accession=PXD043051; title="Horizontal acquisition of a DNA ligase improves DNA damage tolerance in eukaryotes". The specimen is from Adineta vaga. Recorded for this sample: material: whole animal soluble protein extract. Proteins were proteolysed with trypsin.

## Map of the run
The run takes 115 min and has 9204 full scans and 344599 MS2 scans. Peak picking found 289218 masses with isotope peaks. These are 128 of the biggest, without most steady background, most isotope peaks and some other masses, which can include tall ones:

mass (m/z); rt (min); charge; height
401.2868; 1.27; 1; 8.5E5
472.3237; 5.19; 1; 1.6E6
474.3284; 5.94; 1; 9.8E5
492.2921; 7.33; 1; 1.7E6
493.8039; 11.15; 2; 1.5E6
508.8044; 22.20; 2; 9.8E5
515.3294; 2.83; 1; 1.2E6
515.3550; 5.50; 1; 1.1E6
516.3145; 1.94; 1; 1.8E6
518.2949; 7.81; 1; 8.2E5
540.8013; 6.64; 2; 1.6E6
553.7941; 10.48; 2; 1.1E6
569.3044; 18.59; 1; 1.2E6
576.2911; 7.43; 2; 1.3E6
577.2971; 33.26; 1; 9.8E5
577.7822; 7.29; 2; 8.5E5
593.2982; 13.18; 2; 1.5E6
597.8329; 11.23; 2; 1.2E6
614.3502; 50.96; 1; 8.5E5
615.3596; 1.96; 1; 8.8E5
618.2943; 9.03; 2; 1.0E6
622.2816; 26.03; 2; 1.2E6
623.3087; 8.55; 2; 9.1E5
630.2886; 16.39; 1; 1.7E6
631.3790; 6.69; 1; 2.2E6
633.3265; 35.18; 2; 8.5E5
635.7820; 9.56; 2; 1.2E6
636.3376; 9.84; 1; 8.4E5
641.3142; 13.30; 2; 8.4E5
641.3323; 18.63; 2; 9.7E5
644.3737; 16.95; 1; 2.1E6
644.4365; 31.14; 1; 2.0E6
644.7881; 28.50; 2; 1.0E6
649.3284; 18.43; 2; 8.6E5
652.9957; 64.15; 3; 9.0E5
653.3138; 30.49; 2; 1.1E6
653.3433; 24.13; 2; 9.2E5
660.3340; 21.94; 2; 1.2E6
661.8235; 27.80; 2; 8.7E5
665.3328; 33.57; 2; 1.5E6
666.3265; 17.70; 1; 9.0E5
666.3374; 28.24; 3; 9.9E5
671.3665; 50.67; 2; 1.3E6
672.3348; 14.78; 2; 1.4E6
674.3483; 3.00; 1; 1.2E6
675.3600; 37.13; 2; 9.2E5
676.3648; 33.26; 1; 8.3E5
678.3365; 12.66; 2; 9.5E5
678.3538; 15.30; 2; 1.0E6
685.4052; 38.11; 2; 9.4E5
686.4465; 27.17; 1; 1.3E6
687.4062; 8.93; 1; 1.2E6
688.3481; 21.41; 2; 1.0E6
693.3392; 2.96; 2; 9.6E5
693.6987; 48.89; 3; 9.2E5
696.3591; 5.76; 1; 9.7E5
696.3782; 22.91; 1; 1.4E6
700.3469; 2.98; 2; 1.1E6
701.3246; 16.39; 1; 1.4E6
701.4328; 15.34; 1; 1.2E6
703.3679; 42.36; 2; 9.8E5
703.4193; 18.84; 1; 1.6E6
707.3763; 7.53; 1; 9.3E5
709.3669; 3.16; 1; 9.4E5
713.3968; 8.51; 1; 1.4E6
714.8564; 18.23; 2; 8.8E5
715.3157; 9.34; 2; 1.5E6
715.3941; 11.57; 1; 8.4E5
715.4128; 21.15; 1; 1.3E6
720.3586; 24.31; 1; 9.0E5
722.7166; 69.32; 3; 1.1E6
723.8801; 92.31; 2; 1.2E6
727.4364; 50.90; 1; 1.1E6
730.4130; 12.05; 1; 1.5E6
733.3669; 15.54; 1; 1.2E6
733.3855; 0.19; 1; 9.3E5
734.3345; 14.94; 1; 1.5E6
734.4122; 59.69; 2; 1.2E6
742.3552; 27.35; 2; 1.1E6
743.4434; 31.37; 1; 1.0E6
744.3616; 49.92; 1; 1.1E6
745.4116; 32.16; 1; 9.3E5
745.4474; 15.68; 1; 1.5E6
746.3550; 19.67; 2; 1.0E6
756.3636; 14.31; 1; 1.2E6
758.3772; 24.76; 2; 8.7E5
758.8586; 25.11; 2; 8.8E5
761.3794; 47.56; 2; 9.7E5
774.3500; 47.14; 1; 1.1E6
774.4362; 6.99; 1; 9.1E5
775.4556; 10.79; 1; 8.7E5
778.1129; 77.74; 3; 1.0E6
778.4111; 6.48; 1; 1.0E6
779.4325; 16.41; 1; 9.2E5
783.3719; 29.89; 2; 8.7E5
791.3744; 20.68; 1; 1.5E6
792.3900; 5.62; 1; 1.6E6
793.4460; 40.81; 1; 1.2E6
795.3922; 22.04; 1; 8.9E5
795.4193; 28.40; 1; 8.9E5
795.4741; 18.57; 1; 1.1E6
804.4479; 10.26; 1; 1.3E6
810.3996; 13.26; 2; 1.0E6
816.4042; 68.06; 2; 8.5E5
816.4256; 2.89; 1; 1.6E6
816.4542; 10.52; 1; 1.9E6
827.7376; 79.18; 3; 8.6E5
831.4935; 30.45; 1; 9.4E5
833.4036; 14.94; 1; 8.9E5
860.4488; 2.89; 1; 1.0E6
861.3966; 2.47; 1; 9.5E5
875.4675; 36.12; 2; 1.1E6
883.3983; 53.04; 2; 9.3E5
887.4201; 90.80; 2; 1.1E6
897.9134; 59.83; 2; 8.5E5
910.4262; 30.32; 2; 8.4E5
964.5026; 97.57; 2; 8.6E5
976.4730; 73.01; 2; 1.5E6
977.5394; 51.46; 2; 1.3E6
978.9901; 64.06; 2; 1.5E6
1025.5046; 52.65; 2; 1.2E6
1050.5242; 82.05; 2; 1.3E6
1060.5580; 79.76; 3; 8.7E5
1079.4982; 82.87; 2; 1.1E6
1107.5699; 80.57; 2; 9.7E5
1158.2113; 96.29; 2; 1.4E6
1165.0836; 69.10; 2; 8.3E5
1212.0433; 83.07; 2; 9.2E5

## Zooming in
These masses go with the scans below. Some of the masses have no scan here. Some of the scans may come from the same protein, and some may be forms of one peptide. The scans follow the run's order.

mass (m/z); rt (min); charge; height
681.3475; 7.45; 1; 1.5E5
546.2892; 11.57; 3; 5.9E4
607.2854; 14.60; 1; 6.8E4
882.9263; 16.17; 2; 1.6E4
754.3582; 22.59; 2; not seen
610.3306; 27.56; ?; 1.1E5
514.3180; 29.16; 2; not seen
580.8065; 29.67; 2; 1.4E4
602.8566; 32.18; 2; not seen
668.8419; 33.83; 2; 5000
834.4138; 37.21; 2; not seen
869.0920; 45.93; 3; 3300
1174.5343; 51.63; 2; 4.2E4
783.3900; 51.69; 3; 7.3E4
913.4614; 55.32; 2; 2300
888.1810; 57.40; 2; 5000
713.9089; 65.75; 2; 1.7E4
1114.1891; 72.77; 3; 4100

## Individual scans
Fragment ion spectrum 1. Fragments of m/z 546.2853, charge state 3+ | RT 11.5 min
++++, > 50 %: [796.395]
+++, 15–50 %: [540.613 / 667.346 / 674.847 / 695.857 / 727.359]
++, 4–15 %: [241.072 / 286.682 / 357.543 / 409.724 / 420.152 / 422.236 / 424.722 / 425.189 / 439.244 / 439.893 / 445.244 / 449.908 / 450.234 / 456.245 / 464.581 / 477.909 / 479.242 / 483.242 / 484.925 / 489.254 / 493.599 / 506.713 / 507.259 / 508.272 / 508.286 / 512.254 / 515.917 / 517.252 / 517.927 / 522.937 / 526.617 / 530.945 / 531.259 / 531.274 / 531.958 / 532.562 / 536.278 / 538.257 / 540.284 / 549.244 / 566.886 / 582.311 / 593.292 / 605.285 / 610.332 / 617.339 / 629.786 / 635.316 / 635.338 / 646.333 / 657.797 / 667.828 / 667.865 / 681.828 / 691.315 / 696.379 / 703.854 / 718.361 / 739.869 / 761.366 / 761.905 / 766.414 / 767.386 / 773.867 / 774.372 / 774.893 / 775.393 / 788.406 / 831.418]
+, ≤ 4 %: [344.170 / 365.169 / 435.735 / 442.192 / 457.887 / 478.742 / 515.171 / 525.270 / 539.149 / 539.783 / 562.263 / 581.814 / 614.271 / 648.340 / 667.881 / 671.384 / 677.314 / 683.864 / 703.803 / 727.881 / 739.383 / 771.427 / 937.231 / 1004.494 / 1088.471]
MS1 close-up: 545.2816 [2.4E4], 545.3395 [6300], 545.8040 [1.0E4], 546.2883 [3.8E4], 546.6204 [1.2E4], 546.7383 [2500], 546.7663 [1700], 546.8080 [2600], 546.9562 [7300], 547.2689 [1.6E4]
Best candidate: unidentified

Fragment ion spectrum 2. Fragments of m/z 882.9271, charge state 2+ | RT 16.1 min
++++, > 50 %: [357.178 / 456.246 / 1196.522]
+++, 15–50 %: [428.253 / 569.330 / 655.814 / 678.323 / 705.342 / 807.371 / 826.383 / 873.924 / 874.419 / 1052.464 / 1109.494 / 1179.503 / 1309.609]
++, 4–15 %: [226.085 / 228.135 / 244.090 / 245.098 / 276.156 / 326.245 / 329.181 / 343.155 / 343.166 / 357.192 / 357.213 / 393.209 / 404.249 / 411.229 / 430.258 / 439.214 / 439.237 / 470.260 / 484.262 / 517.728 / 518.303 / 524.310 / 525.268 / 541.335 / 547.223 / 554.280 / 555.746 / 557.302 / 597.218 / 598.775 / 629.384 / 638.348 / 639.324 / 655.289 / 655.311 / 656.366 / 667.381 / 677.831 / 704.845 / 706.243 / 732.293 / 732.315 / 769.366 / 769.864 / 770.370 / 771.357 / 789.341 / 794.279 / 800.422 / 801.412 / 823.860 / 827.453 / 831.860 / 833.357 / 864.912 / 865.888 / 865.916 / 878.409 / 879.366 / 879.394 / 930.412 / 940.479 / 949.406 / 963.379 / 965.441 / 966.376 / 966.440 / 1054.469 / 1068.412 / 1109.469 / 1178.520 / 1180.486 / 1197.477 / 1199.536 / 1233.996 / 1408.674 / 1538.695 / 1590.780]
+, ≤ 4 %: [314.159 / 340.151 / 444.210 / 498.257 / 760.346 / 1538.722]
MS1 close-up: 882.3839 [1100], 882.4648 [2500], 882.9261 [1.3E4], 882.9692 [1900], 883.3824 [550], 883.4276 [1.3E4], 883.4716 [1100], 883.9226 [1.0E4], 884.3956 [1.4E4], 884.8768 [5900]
Best candidate: INEVISGSSAEC[+57.0215]NKEK, probability 0.99
From: Glycosyltransferase family 32 protein (XAT740_LOCUS46580, A0A815ZZI3, Adineta ricciae)
Peak identities: 228.135 = b2 | 276.156 = y2 | 329.181 = a3 | 340.151 = b3-NH3 | 357.178 = b3 | 357.213 = int(VISG) | 404.249 = y3 | 428.253 = a4 | 439.214 = b4-NH3 | 456.246 = b4 | 517.728 = y9-H2O 2+ | 518.303 = y4 | 541.335 = a5 | 569.330 = b5 | 598.775 = y11 2+ | 638.348 = b6-H2O | 655.311 = y12 2+ | 656.366 = b6 | 678.323 = y5 | 704.845 = y13 2+ | 705.342 = y13 2+ isotope | 769.366 = y14 2+ | 769.864 = y14 2+ isotope | 770.370 = y14 2+ 2nd isotope | 800.422 = b8 | 807.371 = y6 | 826.383 = y15 2+ | 873.924 = precursor-H2O 2+ | 874.419 = precursor-NH3 2+ | 878.409 = y7 | 940.479 = b10-H2O | 965.441 = y8 | 1052.464 = y9 | 1109.494 = y10 | 1178.520 = y11-H2O | 1179.503 = y11-NH3 | 1196.522 = y11 | 1309.609 = y12 | 1408.674 = y13

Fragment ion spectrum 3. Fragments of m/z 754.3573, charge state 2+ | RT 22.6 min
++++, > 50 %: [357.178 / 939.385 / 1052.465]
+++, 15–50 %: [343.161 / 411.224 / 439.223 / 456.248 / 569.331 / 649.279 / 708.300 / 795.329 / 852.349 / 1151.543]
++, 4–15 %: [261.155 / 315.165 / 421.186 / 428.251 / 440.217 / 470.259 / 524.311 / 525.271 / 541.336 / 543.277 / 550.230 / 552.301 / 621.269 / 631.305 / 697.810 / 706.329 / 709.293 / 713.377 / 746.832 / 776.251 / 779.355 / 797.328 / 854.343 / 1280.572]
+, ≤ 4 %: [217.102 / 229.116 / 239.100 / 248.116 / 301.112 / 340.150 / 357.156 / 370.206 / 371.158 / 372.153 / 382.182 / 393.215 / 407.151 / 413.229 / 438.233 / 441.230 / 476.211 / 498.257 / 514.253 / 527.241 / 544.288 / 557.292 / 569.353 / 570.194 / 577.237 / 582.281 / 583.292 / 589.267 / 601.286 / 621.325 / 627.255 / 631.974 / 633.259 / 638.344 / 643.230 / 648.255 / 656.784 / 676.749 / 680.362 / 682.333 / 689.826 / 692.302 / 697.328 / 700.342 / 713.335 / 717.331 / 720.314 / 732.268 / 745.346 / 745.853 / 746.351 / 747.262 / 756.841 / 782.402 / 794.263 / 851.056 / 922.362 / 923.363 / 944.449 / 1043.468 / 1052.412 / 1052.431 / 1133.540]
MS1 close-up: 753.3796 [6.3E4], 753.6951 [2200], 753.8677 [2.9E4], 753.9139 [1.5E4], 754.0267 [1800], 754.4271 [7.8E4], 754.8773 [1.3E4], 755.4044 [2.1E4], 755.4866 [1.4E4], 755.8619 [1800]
Compared with scan 2, this peptide measures about 257.14 Da lighter. Recurring here: scan 2's b3, b4 and b5. Moved by the same mass: that scan's y4 to 261.155 (y2 here), y5 to 421.186 (y3 here), y6 to 550.230 (y4 here), y7 to 621.269 (y5 here), y8 to 708.300 (y6 here).
Best candidate: INEVISGSSAEC[+57.0215]NK, probability 0.99
From: Glycosyltransferase family 32 protein (XAT740_LOCUS46580, A0A815ZZI3, Adineta ricciae)
Peak identities: 229.116 = int(EV) | 261.155 = y2 | 340.150 = b3-NH3 | 343.161 = int(NEV) | 357.178 = b3 | 421.186 = y3 | 428.251 = a4 | 438.233 = b4-H2O | 439.223 = b4-NH3 | 456.248 = b4 | 541.336 = a5 | 550.230 = y4 | 552.301 = b5-NH3 | 569.331 = b5 | 621.269 = y5 | 638.344 = b6-H2O | 697.810 = y13 2+ | 708.300 = y6 | 713.377 = b7 | 745.346 = precursor-H2O 2+ | 745.853 = precursor-NH3 2+ | 746.351 = precursor-NH3 2+ isotope | 782.402 = b8-H2O | 795.329 = y7 | 852.349 = y8 | 922.362 = y9-NH3 | 923.363 = y9-NH3 isotope | 939.385 = y9 | 1052.465 = y10 | 1133.540 = y11-H2O | 1151.543 = y11 | 1280.572 = y12

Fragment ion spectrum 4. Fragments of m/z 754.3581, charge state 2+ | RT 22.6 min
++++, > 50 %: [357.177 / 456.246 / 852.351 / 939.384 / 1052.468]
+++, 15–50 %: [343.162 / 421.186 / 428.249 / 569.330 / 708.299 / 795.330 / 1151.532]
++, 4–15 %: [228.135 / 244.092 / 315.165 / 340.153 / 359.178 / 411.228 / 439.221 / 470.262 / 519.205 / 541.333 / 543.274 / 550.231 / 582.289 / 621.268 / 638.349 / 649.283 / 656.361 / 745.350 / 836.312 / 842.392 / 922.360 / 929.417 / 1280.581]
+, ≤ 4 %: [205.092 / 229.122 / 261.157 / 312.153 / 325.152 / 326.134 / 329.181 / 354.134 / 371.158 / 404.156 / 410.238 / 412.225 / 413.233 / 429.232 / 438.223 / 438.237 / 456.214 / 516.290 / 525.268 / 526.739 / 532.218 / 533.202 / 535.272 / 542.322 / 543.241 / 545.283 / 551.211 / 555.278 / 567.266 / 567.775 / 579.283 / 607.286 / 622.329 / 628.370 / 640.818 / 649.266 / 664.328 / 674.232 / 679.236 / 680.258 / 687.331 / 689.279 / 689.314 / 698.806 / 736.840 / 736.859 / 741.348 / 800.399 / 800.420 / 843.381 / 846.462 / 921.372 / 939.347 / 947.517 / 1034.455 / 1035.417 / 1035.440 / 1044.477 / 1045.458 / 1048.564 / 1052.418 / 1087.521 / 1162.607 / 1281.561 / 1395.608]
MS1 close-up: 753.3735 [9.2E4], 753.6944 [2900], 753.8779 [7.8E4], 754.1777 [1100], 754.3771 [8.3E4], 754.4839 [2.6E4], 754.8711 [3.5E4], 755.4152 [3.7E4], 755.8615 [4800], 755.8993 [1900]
Same precursor as scan 3 and at about the same time. Recurring here: scan 3's y5, y6, y7, y8, y9, y10, y11 and y12.
Best candidate: INEVISGSSAEC[+57.0215]NK, probability 0.99
From: Glycosyltransferase family 32 protein (XAT740_LOCUS46580, A0A815ZZI3, Adineta ricciae)
Peak identities: 228.135 = b2 | 244.092 = int(NE) | 261.157 = y2 | 325.152 = int(NEV-H2O) | 329.181 = a3 | 340.153 = b3-NH3 | 343.162 = int(NEV) | 357.177 = b3 | 404.156 = y3-NH3 | 421.186 = y3 | 428.249 = a4 | 429.232 = int(EVIS) | 438.237 = b4-H2O | 439.221 = b4-NH3 | 456.246 = b4 | 526.739 = y10 2+ | 532.218 = y4-H2O | 533.202 = y4-NH3 | 541.333 = a5 | 550.231 = y4 | 567.266 = y11-H2O 2+ | 569.330 = b5 | 621.268 = y5 | 628.370 = a6 | 638.349 = b6-H2O | 656.361 = b6 | 708.299 = y6 | 745.350 = precursor-H2O 2+ | 795.330 = y7 | 800.420 = b8 | 852.351 = y8 | 921.372 = y9-H2O | 922.360 = y9-NH3 | 939.384 = y9 | 1034.455 = y10-H2O | 1035.440 = y10-NH3 | 1052.468 = y10 | 1087.521 = b11 | 1151.532 = y11 | 1280.581 = y12

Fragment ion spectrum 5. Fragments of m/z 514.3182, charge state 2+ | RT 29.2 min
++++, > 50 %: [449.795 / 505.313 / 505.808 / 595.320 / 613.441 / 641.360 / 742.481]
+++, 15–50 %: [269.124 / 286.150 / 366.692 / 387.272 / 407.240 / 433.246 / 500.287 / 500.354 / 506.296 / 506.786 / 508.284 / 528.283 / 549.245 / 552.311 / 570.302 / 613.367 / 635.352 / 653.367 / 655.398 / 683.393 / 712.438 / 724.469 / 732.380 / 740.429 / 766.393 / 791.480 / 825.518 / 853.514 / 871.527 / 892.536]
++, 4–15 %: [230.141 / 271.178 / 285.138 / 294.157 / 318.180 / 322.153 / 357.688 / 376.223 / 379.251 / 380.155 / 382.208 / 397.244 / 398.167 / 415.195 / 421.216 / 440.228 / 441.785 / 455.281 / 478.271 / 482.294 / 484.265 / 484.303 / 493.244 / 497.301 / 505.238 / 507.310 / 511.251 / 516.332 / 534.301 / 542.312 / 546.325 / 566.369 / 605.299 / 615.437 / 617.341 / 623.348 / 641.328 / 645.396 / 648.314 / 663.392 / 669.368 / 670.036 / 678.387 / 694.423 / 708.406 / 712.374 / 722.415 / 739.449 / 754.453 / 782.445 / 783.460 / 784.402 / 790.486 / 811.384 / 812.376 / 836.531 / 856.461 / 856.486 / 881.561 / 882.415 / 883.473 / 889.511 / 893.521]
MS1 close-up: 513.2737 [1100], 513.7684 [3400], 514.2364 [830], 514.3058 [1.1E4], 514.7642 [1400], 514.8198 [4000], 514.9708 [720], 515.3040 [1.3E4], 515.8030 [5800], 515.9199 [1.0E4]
Best candidate: EREIIVLR, probability 0.99
From: a variant or close relative of Ankyrin (EDS130_LOCUS21676, A0A814REP4, Adineta ricciae)
Peak identities: 269.124 = b2-NH3 | 271.178 = y2-NH3 | 286.150 = b2 | 387.272 = y3 | 398.167 = b3-NH3 | 415.195 = b3 | 449.795 = y7 2+ | 500.354 = y4 | 505.313 = precursor-H2O 2+ | 505.808 = precursor-NH3 2+ | 511.251 = b4-NH3 | 528.283 = b4 | 613.367 = a5 | 613.441 = y5 | 623.348 = b5-H2O | 641.360 = b5 | 712.438 = a6 | 722.415 = b6-H2O | 724.469 = y6-H2O | 740.429 = b6 | 742.481 = y6 | 825.518 = a7 | 853.514 = b7 | 881.561 = y7-NH3

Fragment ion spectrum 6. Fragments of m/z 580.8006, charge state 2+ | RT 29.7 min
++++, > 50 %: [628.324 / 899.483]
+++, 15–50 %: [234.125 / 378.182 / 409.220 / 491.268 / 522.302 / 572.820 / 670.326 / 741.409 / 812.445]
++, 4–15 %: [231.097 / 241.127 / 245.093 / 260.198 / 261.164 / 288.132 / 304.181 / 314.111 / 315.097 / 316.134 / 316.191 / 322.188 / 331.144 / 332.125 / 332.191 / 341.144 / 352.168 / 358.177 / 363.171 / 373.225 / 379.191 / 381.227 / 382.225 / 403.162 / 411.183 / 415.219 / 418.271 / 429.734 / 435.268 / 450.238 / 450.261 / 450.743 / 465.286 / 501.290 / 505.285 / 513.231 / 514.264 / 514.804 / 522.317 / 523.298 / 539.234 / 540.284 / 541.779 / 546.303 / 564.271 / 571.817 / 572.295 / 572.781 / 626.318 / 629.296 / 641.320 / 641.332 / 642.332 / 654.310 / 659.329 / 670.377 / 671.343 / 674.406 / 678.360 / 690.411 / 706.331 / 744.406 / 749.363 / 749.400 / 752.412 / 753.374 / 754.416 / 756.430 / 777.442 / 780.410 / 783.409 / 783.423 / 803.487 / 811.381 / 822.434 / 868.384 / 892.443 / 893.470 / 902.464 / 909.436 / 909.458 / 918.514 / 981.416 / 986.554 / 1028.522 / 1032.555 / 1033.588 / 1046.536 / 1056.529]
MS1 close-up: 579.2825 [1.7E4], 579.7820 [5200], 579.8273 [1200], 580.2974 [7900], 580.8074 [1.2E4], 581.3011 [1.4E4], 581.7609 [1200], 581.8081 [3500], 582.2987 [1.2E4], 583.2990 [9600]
Best candidate: NFSALHIC[+57.0215]AK, probability 0.99
From: a variant or close relative of Ankyrin (EDS130_LOCUS21676, A0A814REP4, Adineta ricciae)
Peak identities: 234.125 = a2 | 245.093 = b2-NH3 | 322.188 = int(ALH) | 331.144 = b3-H2O | 332.125 = b3-NH3 | 378.182 = y3 | 403.162 = b4-NH3 | 409.220 = int(SALH) | 411.183 = int(HIC[+57.0215]) | 435.268 = int(ALHI) | 450.238 = y8 2+ | 450.743 = y8 2+ isotope | 491.268 = y4 | 572.295 = precursor-NH3 2+ | 628.324 = y5 | 642.332 = a6 | 670.326 = b6 | 741.409 = y6 | 783.409 = b7 | 812.445 = y7 | 899.483 = y8 | 1028.522 = y9-H2O | 1046.536 = y9

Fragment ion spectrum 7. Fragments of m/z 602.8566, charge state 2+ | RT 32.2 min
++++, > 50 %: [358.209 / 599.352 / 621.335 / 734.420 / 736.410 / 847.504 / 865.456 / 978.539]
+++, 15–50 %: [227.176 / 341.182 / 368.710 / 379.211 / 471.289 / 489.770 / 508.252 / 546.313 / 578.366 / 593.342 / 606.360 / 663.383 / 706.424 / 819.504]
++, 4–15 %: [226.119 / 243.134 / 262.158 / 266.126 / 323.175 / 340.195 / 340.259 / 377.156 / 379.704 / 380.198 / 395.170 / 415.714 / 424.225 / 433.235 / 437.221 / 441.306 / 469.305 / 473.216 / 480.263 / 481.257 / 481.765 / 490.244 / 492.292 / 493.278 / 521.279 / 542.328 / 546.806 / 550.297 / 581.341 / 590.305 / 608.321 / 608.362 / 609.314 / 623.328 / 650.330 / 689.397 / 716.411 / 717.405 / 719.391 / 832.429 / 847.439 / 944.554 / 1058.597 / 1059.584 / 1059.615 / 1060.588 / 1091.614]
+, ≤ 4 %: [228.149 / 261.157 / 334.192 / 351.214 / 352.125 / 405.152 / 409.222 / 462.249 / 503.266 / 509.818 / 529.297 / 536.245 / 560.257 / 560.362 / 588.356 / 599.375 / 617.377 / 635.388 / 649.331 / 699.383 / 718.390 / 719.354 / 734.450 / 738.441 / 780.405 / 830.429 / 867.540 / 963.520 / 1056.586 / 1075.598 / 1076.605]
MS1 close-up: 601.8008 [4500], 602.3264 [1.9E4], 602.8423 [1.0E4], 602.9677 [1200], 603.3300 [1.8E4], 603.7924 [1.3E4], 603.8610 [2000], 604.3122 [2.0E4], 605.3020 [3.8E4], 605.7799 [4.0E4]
Best candidate: LLLEHGALPNK, probability 0.99
From: a variant or close relative of Ankyrin (EDS130_LOCUS21676, A0A814REP4, Adineta ricciae)
Peak identities: 227.176 = b2 | 243.134 = int(LE) | 261.157 = y2 | 266.126 = int(HGA) | 340.195 = y3-H2O | 340.259 = b3 | 341.182 = y3-NH3 | 358.209 = y3 | 368.710 = y7 2+ | 379.211 = int(HGAL) | 395.170 = int(EHGA) | 424.225 = y8-H2O 2+ | 433.235 = y8 2+ | 441.306 = a4 | 469.305 = b4 | 471.289 = y4 | 481.257 = y9-NH3 2+ | 489.770 = y9 2+ | 493.278 = int(LLEH) | 542.328 = y5 | 546.313 = y10 2+ | 578.366 = a5 | 588.356 = b5-H2O | 599.352 = y6 | 606.360 = b5 | 635.388 = a6 | 663.383 = b6 | 706.424 = a7 | 716.411 = b7-H2O | 719.391 = y7-NH3 | 734.420 = b7 | 736.410 = y7 | 819.504 = a8 | 847.439 = y8-H2O | 847.504 = b8 | 865.456 = y8 | 944.554 = b9 | 978.539 = y9 | 1058.597 = b10 | 1091.614 = y10

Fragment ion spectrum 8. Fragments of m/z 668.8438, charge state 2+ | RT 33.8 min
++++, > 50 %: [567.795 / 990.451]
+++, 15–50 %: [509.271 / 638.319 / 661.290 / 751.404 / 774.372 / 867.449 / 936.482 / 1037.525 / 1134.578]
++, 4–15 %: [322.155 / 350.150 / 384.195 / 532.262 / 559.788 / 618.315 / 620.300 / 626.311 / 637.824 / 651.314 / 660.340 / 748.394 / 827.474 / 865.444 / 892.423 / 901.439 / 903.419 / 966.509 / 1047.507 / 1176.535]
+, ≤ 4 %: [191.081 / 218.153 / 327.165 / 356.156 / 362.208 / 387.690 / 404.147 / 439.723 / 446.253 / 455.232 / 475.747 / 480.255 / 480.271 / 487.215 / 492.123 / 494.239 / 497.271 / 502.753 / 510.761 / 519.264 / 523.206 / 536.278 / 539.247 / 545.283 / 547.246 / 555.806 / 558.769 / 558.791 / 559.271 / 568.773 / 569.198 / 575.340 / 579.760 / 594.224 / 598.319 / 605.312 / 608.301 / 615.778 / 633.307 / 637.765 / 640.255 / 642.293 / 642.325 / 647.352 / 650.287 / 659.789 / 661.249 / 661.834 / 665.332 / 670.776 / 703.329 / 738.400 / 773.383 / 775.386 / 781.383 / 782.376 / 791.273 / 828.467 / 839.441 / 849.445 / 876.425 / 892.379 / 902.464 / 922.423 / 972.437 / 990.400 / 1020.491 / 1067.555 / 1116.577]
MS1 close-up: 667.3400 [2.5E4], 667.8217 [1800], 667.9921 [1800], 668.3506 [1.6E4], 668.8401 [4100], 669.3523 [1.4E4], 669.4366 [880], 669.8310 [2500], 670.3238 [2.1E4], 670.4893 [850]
Best candidate: TTPTANLEFQSK, probability 0.99
From: a variant or close relative of Ankyrin (EDS130_LOCUS21676, A0A814REP4, Adineta ricciae)
Peak identities: 362.208 = y3 | 497.271 = int(PTANL) | 509.271 = y4 | 510.761 = y9-NH3 2+ | 519.264 = y9 2+ | 558.791 = y10-H2O 2+ | 559.271 = y10-NH3 2+ | 567.795 = y10 2+ | 618.315 = y11 2+ | 620.300 = y5-H2O | 638.319 = y5 | 660.340 = precursor-NH3 2+ | 751.404 = y6 | 865.444 = y7 | 936.482 = y8 | 1020.491 = y9-NH3 | 1037.525 = y9 | 1116.577 = y10-H2O | 1134.578 = y10

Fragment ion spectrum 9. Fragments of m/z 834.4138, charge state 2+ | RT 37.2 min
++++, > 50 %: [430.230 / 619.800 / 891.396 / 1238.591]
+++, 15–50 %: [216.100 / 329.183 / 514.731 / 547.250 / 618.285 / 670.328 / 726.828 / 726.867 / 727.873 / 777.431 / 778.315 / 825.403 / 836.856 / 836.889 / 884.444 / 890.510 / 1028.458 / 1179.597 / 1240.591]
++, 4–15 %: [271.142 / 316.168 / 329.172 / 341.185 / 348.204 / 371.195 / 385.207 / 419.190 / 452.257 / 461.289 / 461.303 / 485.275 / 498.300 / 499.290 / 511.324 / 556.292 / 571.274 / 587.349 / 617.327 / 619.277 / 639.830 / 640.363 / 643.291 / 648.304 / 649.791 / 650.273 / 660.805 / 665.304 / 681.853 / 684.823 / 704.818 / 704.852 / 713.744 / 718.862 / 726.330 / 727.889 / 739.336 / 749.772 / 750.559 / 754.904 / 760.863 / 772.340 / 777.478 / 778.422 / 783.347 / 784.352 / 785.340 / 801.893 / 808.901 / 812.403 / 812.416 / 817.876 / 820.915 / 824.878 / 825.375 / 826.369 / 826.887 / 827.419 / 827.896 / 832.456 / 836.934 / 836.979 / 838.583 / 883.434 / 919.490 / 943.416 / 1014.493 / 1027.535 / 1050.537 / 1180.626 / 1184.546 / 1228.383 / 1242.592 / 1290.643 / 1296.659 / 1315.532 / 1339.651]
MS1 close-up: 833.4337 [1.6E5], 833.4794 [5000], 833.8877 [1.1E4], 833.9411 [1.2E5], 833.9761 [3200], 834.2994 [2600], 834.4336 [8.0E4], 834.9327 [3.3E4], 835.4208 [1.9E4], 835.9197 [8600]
Best candidate: SQLTPLHLC[+57.0215]AQEDR, probability 0.99
From: a variant or close relative of Ankyrin (EDS130_LOCUS21676, A0A814REP4, Adineta ricciae)
Peak identities: 216.100 = b2 | 329.183 = b3 | 348.204 = int(PLH) | 419.190 = y3 | 430.230 = b4 | 461.289 = int(PLHL) | 514.731 = y8 2+ | 547.250 = y4 | 571.274 = y9 2+ | 618.285 = y5 | 619.800 = y10 2+ | 640.363 = b6 | 670.328 = y11 2+ | 726.867 = y12 2+ | 777.431 = b7 | 778.315 = y6 | 825.403 = precursor-H2O 2+ | 890.510 = b8 | 891.396 = y7 | 1028.458 = y8 | 1050.537 = b9 | 1238.591 = y10 | 1339.651 = y11

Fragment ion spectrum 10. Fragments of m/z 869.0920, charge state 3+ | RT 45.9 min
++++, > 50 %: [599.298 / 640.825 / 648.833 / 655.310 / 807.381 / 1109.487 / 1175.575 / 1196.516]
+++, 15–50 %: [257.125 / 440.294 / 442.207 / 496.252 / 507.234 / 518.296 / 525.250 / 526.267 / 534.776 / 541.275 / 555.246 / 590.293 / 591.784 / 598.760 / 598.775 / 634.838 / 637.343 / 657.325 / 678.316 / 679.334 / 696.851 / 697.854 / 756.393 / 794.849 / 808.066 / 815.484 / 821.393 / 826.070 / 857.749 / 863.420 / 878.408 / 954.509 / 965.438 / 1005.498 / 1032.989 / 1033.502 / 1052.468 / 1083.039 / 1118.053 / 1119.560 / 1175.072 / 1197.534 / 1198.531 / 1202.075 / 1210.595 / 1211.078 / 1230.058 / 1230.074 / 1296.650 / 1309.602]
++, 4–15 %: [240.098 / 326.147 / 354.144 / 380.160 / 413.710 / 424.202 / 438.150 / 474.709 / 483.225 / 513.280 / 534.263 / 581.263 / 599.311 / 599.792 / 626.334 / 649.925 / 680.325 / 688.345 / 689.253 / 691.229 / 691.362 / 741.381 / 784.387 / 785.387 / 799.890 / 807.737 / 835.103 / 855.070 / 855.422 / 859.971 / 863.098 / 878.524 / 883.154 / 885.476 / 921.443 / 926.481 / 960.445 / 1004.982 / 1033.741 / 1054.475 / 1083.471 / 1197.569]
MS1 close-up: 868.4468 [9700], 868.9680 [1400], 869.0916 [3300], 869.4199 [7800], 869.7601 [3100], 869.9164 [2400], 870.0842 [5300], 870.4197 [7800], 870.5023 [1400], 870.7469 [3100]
Against scan 2, the neutral mass is about 840.41 Da heavier. Recurring here: scan 2's y6, y7, y8, y9, y10, y11, y12 and y12 2+. Moved by the same mass: scan 2's b3 to 1197.569 (b12 here), b4 to 1296.650 (b13 here).
Best candidate: NAANAVGDKINEVISGSSAEC[+57.0215]NKEK, probability 0.99
From: Glycosyltransferase family 32 protein (XAT740_LOCUS46580, A0A815ZZI3, Adineta ricciae)
Peak identities: 240.098 = b3-NH3 | 257.125 = b3 | 354.144 = b4-NH3 | 424.202 = b5-H2O | 442.207 = b5 | 474.709 = y8-NH3 2+ | 483.225 = y8 2+ | 513.280 = a6 | 518.296 = y4 | 526.267 = b11-NH3 2+ | 534.776 = b11 2+ | 541.275 = b6 | 555.246 = y10 2+ | 581.263 = b7-NH3 | 590.293 = b12-H2O 2+ | 598.760 = y11 2+ | 599.298 = b12 2+ | 648.833 = b13 2+ | 655.310 = y12 2+ | 678.316 = y5 | 696.851 = b14-NH3 2+ | 807.381 = y6 | 855.422 = b18-H2O 2+ | 863.098 = precursor-H2O 3+ | 863.420 = precursor-NH3 3+ | 878.408 = y7 | 954.509 = b10 | 965.438 = y8 | 1032.989 = y19 2+ | 1052.468 = y9 | 1109.487 = y10 | 1118.053 = y21 2+ | 1175.072 = y22 2+ | 1196.516 = y11 | 1197.569 = b12 | 1202.075 = y23-NH3 2+ | 1210.595 = y23 2+ | 1230.074 = b24 2+ | 1296.650 = b13 | 1309.602 = y12

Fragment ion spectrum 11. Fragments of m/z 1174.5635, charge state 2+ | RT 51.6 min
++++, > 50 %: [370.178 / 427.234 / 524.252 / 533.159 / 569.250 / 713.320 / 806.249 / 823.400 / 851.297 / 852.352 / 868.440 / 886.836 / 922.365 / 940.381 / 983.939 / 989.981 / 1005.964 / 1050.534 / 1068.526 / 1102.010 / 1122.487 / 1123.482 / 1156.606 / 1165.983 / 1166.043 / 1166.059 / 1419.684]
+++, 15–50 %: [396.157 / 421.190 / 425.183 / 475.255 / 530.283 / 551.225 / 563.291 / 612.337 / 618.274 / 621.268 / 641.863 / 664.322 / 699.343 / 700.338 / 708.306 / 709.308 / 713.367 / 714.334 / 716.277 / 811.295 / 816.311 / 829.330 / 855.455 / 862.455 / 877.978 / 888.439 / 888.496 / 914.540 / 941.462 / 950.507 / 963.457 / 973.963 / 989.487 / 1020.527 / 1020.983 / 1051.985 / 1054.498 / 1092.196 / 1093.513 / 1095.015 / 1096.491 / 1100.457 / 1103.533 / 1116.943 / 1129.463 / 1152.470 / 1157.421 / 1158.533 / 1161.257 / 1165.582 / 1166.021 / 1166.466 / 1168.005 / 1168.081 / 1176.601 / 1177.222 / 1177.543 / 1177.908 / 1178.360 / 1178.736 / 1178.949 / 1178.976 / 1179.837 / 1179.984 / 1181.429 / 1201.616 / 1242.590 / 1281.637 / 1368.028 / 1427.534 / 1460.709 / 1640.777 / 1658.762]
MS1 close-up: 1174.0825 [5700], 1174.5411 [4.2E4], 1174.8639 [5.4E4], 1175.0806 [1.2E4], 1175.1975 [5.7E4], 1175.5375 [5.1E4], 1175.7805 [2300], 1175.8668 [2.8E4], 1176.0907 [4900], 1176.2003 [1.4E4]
Relative to scan 10, the neutral mass is about 257.14 Da lighter. Moved by the same mass, divided by the ion's charge: scan 10's y7 to 621.268 (y5 here), y8 to 708.306 (y6 here), y10 to 852.352 (y8 here), y21 2+ to 989.487 (y19 2+ here).
Best candidate: NAANAVGDKINEVISGSSAEC[+57.0215]NK, probability 0.70 / VPASENTNESRSRSSSIENQR, probability 0.10
From: Glycosyltransferase family 32 protein (XAT740_LOCUS46580, A0A815ZZI3, Adineta ricciae), if the peptide is right
Peak identities for the leading candidate: 421.190 = y3 | 425.183 = b5-NH3 | 524.252 = b6-NH3 | 621.268 = y5 | 708.306 = y6 | 713.320 = b8 | 823.400 = b9-H2O | 852.352 = y8 | 922.365 = y9-NH3 | 989.487 = y19 2+ | 989.981 = y19 2+ isotope | 1050.534 = b11-H2O | 1068.526 = b11 | 1166.043 = precursor-NH3 2+

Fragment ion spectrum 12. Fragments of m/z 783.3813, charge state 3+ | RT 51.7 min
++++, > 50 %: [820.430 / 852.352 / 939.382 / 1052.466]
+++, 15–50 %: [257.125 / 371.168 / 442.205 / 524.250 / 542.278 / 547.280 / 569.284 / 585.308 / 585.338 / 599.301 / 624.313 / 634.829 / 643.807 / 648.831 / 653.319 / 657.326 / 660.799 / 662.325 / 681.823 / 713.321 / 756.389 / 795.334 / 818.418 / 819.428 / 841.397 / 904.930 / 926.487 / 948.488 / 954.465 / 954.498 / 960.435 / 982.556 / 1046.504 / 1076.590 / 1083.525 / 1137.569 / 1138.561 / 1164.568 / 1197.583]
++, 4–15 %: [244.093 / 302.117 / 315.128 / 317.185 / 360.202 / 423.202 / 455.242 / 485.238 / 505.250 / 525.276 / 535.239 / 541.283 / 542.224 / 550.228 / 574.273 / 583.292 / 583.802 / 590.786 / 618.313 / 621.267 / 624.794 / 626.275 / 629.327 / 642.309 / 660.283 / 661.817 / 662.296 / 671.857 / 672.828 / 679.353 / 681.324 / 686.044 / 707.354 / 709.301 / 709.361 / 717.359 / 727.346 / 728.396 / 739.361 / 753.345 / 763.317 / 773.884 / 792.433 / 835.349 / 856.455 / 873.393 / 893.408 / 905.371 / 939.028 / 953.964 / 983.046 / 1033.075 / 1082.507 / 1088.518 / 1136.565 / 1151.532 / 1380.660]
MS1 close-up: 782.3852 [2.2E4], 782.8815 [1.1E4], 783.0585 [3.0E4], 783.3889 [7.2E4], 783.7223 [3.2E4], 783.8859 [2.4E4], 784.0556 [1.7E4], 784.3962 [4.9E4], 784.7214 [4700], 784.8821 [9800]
Against scan 10, the neutral mass is about 257.13 Da lighter. Recurring here: that scan's b3, b5, b6, b10, b12, b12 2+ and b13 2+. Moved by the same mass: that scan's y7 to 621.267 (y5 here), y9 to 795.334 (y7 here), y10 to 852.352 (y8 here), y11 to 939.382 (y9 here), y12 to 1052.466 (y10 here).
Best candidate: NAANAVGDKINEVISGSSAEC[+57.0215]NK, probability 0.99
From: Glycosyltransferase family 32 protein (XAT740_LOCUS46580, A0A815ZZI3, Adineta ricciae)
Peak identities: 257.125 = b3 | 371.168 = b4 | 442.205 = b5 | 524.250 = b6-NH3 | 541.283 = b6 | 550.228 = y4 | 590.786 = b12-NH3 2+ | 599.301 = b12 2+ | 621.267 = y5 | 648.831 = b13 2+ | 713.321 = b8 | 795.334 = y7 | 818.418 = y15 2+ | 852.352 = y8 | 939.382 = y9 | 953.964 = y18 2+ | 954.465 = y18 2+ isotope | 954.498 = b10 | 1046.504 = y20 2+ | 1052.466 = y10 | 1151.532 = y11 | 1197.583 = b12

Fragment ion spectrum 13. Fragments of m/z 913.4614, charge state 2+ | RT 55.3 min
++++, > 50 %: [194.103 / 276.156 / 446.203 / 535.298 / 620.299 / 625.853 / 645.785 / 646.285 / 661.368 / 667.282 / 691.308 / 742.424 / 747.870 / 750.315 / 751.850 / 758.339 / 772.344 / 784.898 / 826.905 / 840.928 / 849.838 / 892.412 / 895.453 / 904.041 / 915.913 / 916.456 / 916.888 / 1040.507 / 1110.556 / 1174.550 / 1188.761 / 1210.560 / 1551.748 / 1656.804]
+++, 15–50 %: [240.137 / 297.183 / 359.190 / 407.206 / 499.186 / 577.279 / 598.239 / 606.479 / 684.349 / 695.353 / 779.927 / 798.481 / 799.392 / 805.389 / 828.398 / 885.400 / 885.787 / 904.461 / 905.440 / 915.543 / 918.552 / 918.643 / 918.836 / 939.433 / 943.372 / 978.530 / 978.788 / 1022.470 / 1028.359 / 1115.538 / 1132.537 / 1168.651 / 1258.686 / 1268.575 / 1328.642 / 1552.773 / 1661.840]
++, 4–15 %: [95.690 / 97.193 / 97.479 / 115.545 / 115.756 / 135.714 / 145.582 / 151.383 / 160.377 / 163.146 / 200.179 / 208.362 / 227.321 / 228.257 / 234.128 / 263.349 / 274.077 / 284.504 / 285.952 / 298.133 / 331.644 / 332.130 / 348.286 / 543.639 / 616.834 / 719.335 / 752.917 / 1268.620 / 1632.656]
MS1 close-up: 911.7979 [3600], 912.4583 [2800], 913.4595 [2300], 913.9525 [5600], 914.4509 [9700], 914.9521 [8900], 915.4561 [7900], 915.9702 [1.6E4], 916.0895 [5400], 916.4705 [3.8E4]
Best candidate: none found

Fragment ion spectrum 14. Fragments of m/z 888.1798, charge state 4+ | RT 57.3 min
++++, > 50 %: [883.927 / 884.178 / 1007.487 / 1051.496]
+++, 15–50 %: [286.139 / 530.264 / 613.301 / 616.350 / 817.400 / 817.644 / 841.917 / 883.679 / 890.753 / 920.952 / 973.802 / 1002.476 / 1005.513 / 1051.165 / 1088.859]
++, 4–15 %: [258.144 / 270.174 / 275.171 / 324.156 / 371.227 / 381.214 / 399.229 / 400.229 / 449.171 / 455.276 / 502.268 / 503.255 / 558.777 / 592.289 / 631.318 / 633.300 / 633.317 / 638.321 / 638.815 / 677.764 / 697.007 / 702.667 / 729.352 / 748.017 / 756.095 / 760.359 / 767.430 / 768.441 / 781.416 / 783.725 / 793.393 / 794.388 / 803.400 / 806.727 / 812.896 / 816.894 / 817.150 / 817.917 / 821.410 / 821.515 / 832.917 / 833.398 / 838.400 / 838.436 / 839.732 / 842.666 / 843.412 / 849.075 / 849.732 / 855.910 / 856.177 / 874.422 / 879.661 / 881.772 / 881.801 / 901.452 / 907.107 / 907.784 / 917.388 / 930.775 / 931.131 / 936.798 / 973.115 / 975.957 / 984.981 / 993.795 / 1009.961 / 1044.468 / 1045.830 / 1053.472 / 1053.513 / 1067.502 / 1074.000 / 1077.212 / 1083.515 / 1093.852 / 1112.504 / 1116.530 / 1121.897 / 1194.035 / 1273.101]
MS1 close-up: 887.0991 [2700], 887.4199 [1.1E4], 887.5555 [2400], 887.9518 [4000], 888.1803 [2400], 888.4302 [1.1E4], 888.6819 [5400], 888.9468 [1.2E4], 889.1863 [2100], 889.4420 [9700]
Best candidate: EGVLMTEAEENKLNQTSFIKEEPEYPMLAGK with an aluminium ion in place of three protons (+23.958 Da); the site is not settled, probability 0.40
From: a variant or close relative of Ankyrin (EDS130_LOCUS21676, A0A814REP4, Adineta ricciae), if the peptide is right
Peak identities: 258.144 = a3 | 275.171 = y3 | 286.139 = b3 | 371.227 = y4-NH3 | 381.214 = b4-H2O | 399.229 = b4 | 502.268 = y5-NH3 | 503.255 = y9 2+ | 530.264 = b5 | 558.777 = y10-H2O 2+ | 613.301 = b6-H2O | 616.350 = y6 | 631.318 = b6 | 702.667 = y18 3+ | 760.359 = b7 | 816.894 = y28 4+ | 817.150 = y28 4+ isotope | 817.400 = y28 4+ 2nd isotope | 817.644 = y28 4+ 3rd isotope | 838.400 = y14 2+ | 849.075 = b22 3+ | 883.679 = precursor-H2O 4+ | 883.927 = precursor-NH3 4+ | 884.178 = precursor-NH3 4+ isotope | 907.107 = y23 3+ | 930.775 = y24 3+ | 973.802 = y25 3+ | 1002.476 = b18-H2O 2+ | 1005.513 = y9 | 1007.487 = y26 3+ | 1044.468 = y18-H2O 2+ | 1051.165 = y27 3+ | 1051.496 = y27 3+ isotope | 1053.513 = y18 2+ | 1088.859 = y28 3+ | 1116.530 = y10-H2O | 1121.897 = y29 3+ | 1273.101 = b22 2+

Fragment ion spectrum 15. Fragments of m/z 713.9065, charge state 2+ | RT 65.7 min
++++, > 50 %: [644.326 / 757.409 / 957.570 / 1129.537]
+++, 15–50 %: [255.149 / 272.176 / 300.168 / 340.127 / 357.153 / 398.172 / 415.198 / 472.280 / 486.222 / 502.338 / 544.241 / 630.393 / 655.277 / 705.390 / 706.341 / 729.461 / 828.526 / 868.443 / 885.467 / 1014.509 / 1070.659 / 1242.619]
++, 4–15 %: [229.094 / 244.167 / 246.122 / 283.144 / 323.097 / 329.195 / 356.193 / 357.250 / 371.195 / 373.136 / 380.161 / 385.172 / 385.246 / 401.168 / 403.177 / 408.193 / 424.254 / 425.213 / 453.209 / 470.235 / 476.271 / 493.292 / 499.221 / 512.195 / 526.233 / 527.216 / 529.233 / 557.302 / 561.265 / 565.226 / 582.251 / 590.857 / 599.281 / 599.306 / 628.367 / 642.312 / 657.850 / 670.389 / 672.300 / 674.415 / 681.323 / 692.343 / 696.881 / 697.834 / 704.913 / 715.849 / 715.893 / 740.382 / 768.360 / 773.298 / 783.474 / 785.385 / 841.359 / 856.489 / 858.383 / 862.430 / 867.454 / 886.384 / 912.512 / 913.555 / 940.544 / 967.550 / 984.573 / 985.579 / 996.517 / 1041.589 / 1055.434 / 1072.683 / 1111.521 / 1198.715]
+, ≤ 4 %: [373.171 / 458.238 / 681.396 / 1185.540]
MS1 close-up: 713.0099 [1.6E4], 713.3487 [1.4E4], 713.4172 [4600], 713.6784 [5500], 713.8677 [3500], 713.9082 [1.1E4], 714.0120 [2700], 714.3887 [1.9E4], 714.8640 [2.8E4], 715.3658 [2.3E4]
Best candidate: NNQIEVVQTLLR, probability 0.98
From: a variant or close relative of Ankyrin (EDS130_LOCUS21676, A0A814REP4, Adineta ricciae)
Peak identities: 229.094 = b2 | 340.127 = b3-NH3 | 356.193 = int(NQI) | 357.153 = b3 | 371.195 = int(QIE) | 453.209 = b4-NH3 | 470.235 = b4 | 502.338 = y4 | 582.251 = b5-NH3 | 590.857 = y10-H2O 2+ | 599.281 = b5 | 630.393 = y5 | 681.323 = b6-NH3 | 705.390 = precursor-NH3 2+ | 729.461 = y6 | 828.526 = y7 | 940.544 = y8-NH3 | 957.570 = y8 | 1070.659 = y9 | 1198.715 = y10

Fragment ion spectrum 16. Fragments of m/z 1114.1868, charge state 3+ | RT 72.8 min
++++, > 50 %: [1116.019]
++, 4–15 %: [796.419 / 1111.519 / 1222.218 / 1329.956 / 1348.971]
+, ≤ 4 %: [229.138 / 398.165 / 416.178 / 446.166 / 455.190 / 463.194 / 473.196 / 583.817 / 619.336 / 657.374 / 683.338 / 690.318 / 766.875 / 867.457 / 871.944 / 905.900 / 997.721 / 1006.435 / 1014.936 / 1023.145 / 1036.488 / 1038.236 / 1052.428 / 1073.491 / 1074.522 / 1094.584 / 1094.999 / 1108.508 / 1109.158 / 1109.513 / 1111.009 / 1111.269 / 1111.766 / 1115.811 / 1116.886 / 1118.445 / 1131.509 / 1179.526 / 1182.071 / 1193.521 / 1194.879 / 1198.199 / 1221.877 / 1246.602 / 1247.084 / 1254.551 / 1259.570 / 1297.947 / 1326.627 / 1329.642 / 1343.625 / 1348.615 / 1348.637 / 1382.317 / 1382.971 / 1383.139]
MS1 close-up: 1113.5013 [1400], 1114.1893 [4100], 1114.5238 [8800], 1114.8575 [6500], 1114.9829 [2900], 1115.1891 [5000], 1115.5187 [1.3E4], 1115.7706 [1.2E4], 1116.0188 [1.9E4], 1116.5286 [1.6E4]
Best candidate: YNANINC[+57.0215]QSQNGFSPLYMAAQEN[+0.9840]HLEVVK, probability 0.35 / YNANINC[+57.0215]QSQNGFSPLYMAAQ[+0.9840]ENHLEVVK, probability 0.20 / YNANINC[+57.0215]QSQNGFSPLYMAAQ[+0.9840]ENHIEVVK, probability 0.20 / YNANINC[+57.0215]QSQN[+0.9840]GFSPLYMAAQENHLEVVK, probability 0.10
From: a variant or close relative of Ankyrin (EDS130_LOCUS21676, A0A814REP4, Adineta ricciae), if the peptide is right
Peak identities for the leading candidate: 229.138 = y4-NH3 2+ | 446.166 = b4-NH3 | 463.194 = b4 | 690.318 = b6 | 766.875 = y13 2+ | 871.944 = y15 2+ | 1074.522 = y19 2+ | 1108.508 = precursor-NH3 3+ | 1182.071 = y21 2+ | 1383.139 = y24 2+

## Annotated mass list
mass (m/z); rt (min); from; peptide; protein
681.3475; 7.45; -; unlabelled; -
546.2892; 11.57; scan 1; unlabelled; -
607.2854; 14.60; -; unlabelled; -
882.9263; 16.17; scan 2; INEVISGSSAEC[+57.0215]NKEK; Glycosyltransferase family 32 protein (A0A815ZZI3)
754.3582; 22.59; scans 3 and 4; INEVISGSSAEC[+57.0215]NK; Glycosyltransferase family 32 protein (A0A815ZZI3)
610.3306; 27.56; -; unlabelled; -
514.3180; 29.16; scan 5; EREIIVLR; a variant or close relative of Ankyrin (A0A814REP4)
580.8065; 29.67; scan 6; NFSALHIC[+57.0215]AK; a variant or close relative of Ankyrin (A0A814REP4)
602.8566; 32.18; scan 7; LLLEHGALPNK; a variant or close relative of Ankyrin (A0A814REP4)
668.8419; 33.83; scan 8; TTPTANLEFQSK; a variant or close relative of Ankyrin (A0A814REP4)
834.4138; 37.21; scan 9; SQLTPLHLC[+57.0215]AQEDR; a variant or close relative of Ankyrin (A0A814REP4)
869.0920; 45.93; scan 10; NAANAVGDKINEVISGSSAEC[+57.0215]NKEK; Glycosyltransferase family 32 protein (A0A815ZZI3)
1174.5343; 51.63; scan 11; NAANAVGDKINEVISGSSAEC[+57.0215]NK (uncertain); Glycosyltransferase family 32 protein (A0A815ZZI3), if the peptide is right
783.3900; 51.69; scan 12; NAANAVGDKINEVISGSSAEC[+57.0215]NK; Glycosyltransferase family 32 protein (A0A815ZZI3)
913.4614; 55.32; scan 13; unlabelled; -
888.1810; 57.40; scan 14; EGVLMTEAEENKLNQTSFIKEEPEYPMLAGK plus an aluminium ion in place of three protons (+23.958 Da), site not determined (only a guess); a variant or close relative of Ankyrin (A0A814REP4), if the peptide is right
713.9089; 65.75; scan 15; NNQIEVVQTLLR; a variant or close relative of Ankyrin (A0A814REP4)
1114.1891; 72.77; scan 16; YNANINC[+57.0215]QSQNGFSPLYMAAQEN[+0.9840]HLEVVK (only a guess); a variant or close relative of Ankyrin (A0A814REP4), if the peptide is right

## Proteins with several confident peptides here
- Scans 2, 3, 4, 10 and 12: 4 peptides of Glycosyltransferase family 32 protein (XAT740_LOCUS46580, A0A815ZZI3, Adineta ricciae). These scans cover residues 334-358 of its 399 residues. Scan 11 may belong here too.
- Scans 5, 6, 7, 8, 9 and 15: 6 peptides of Ankyrin (EDS130_LOCUS21676, A0A814REP4, Adineta ricciae) or of its close relatives. Scans 14 and 16 may belong here too.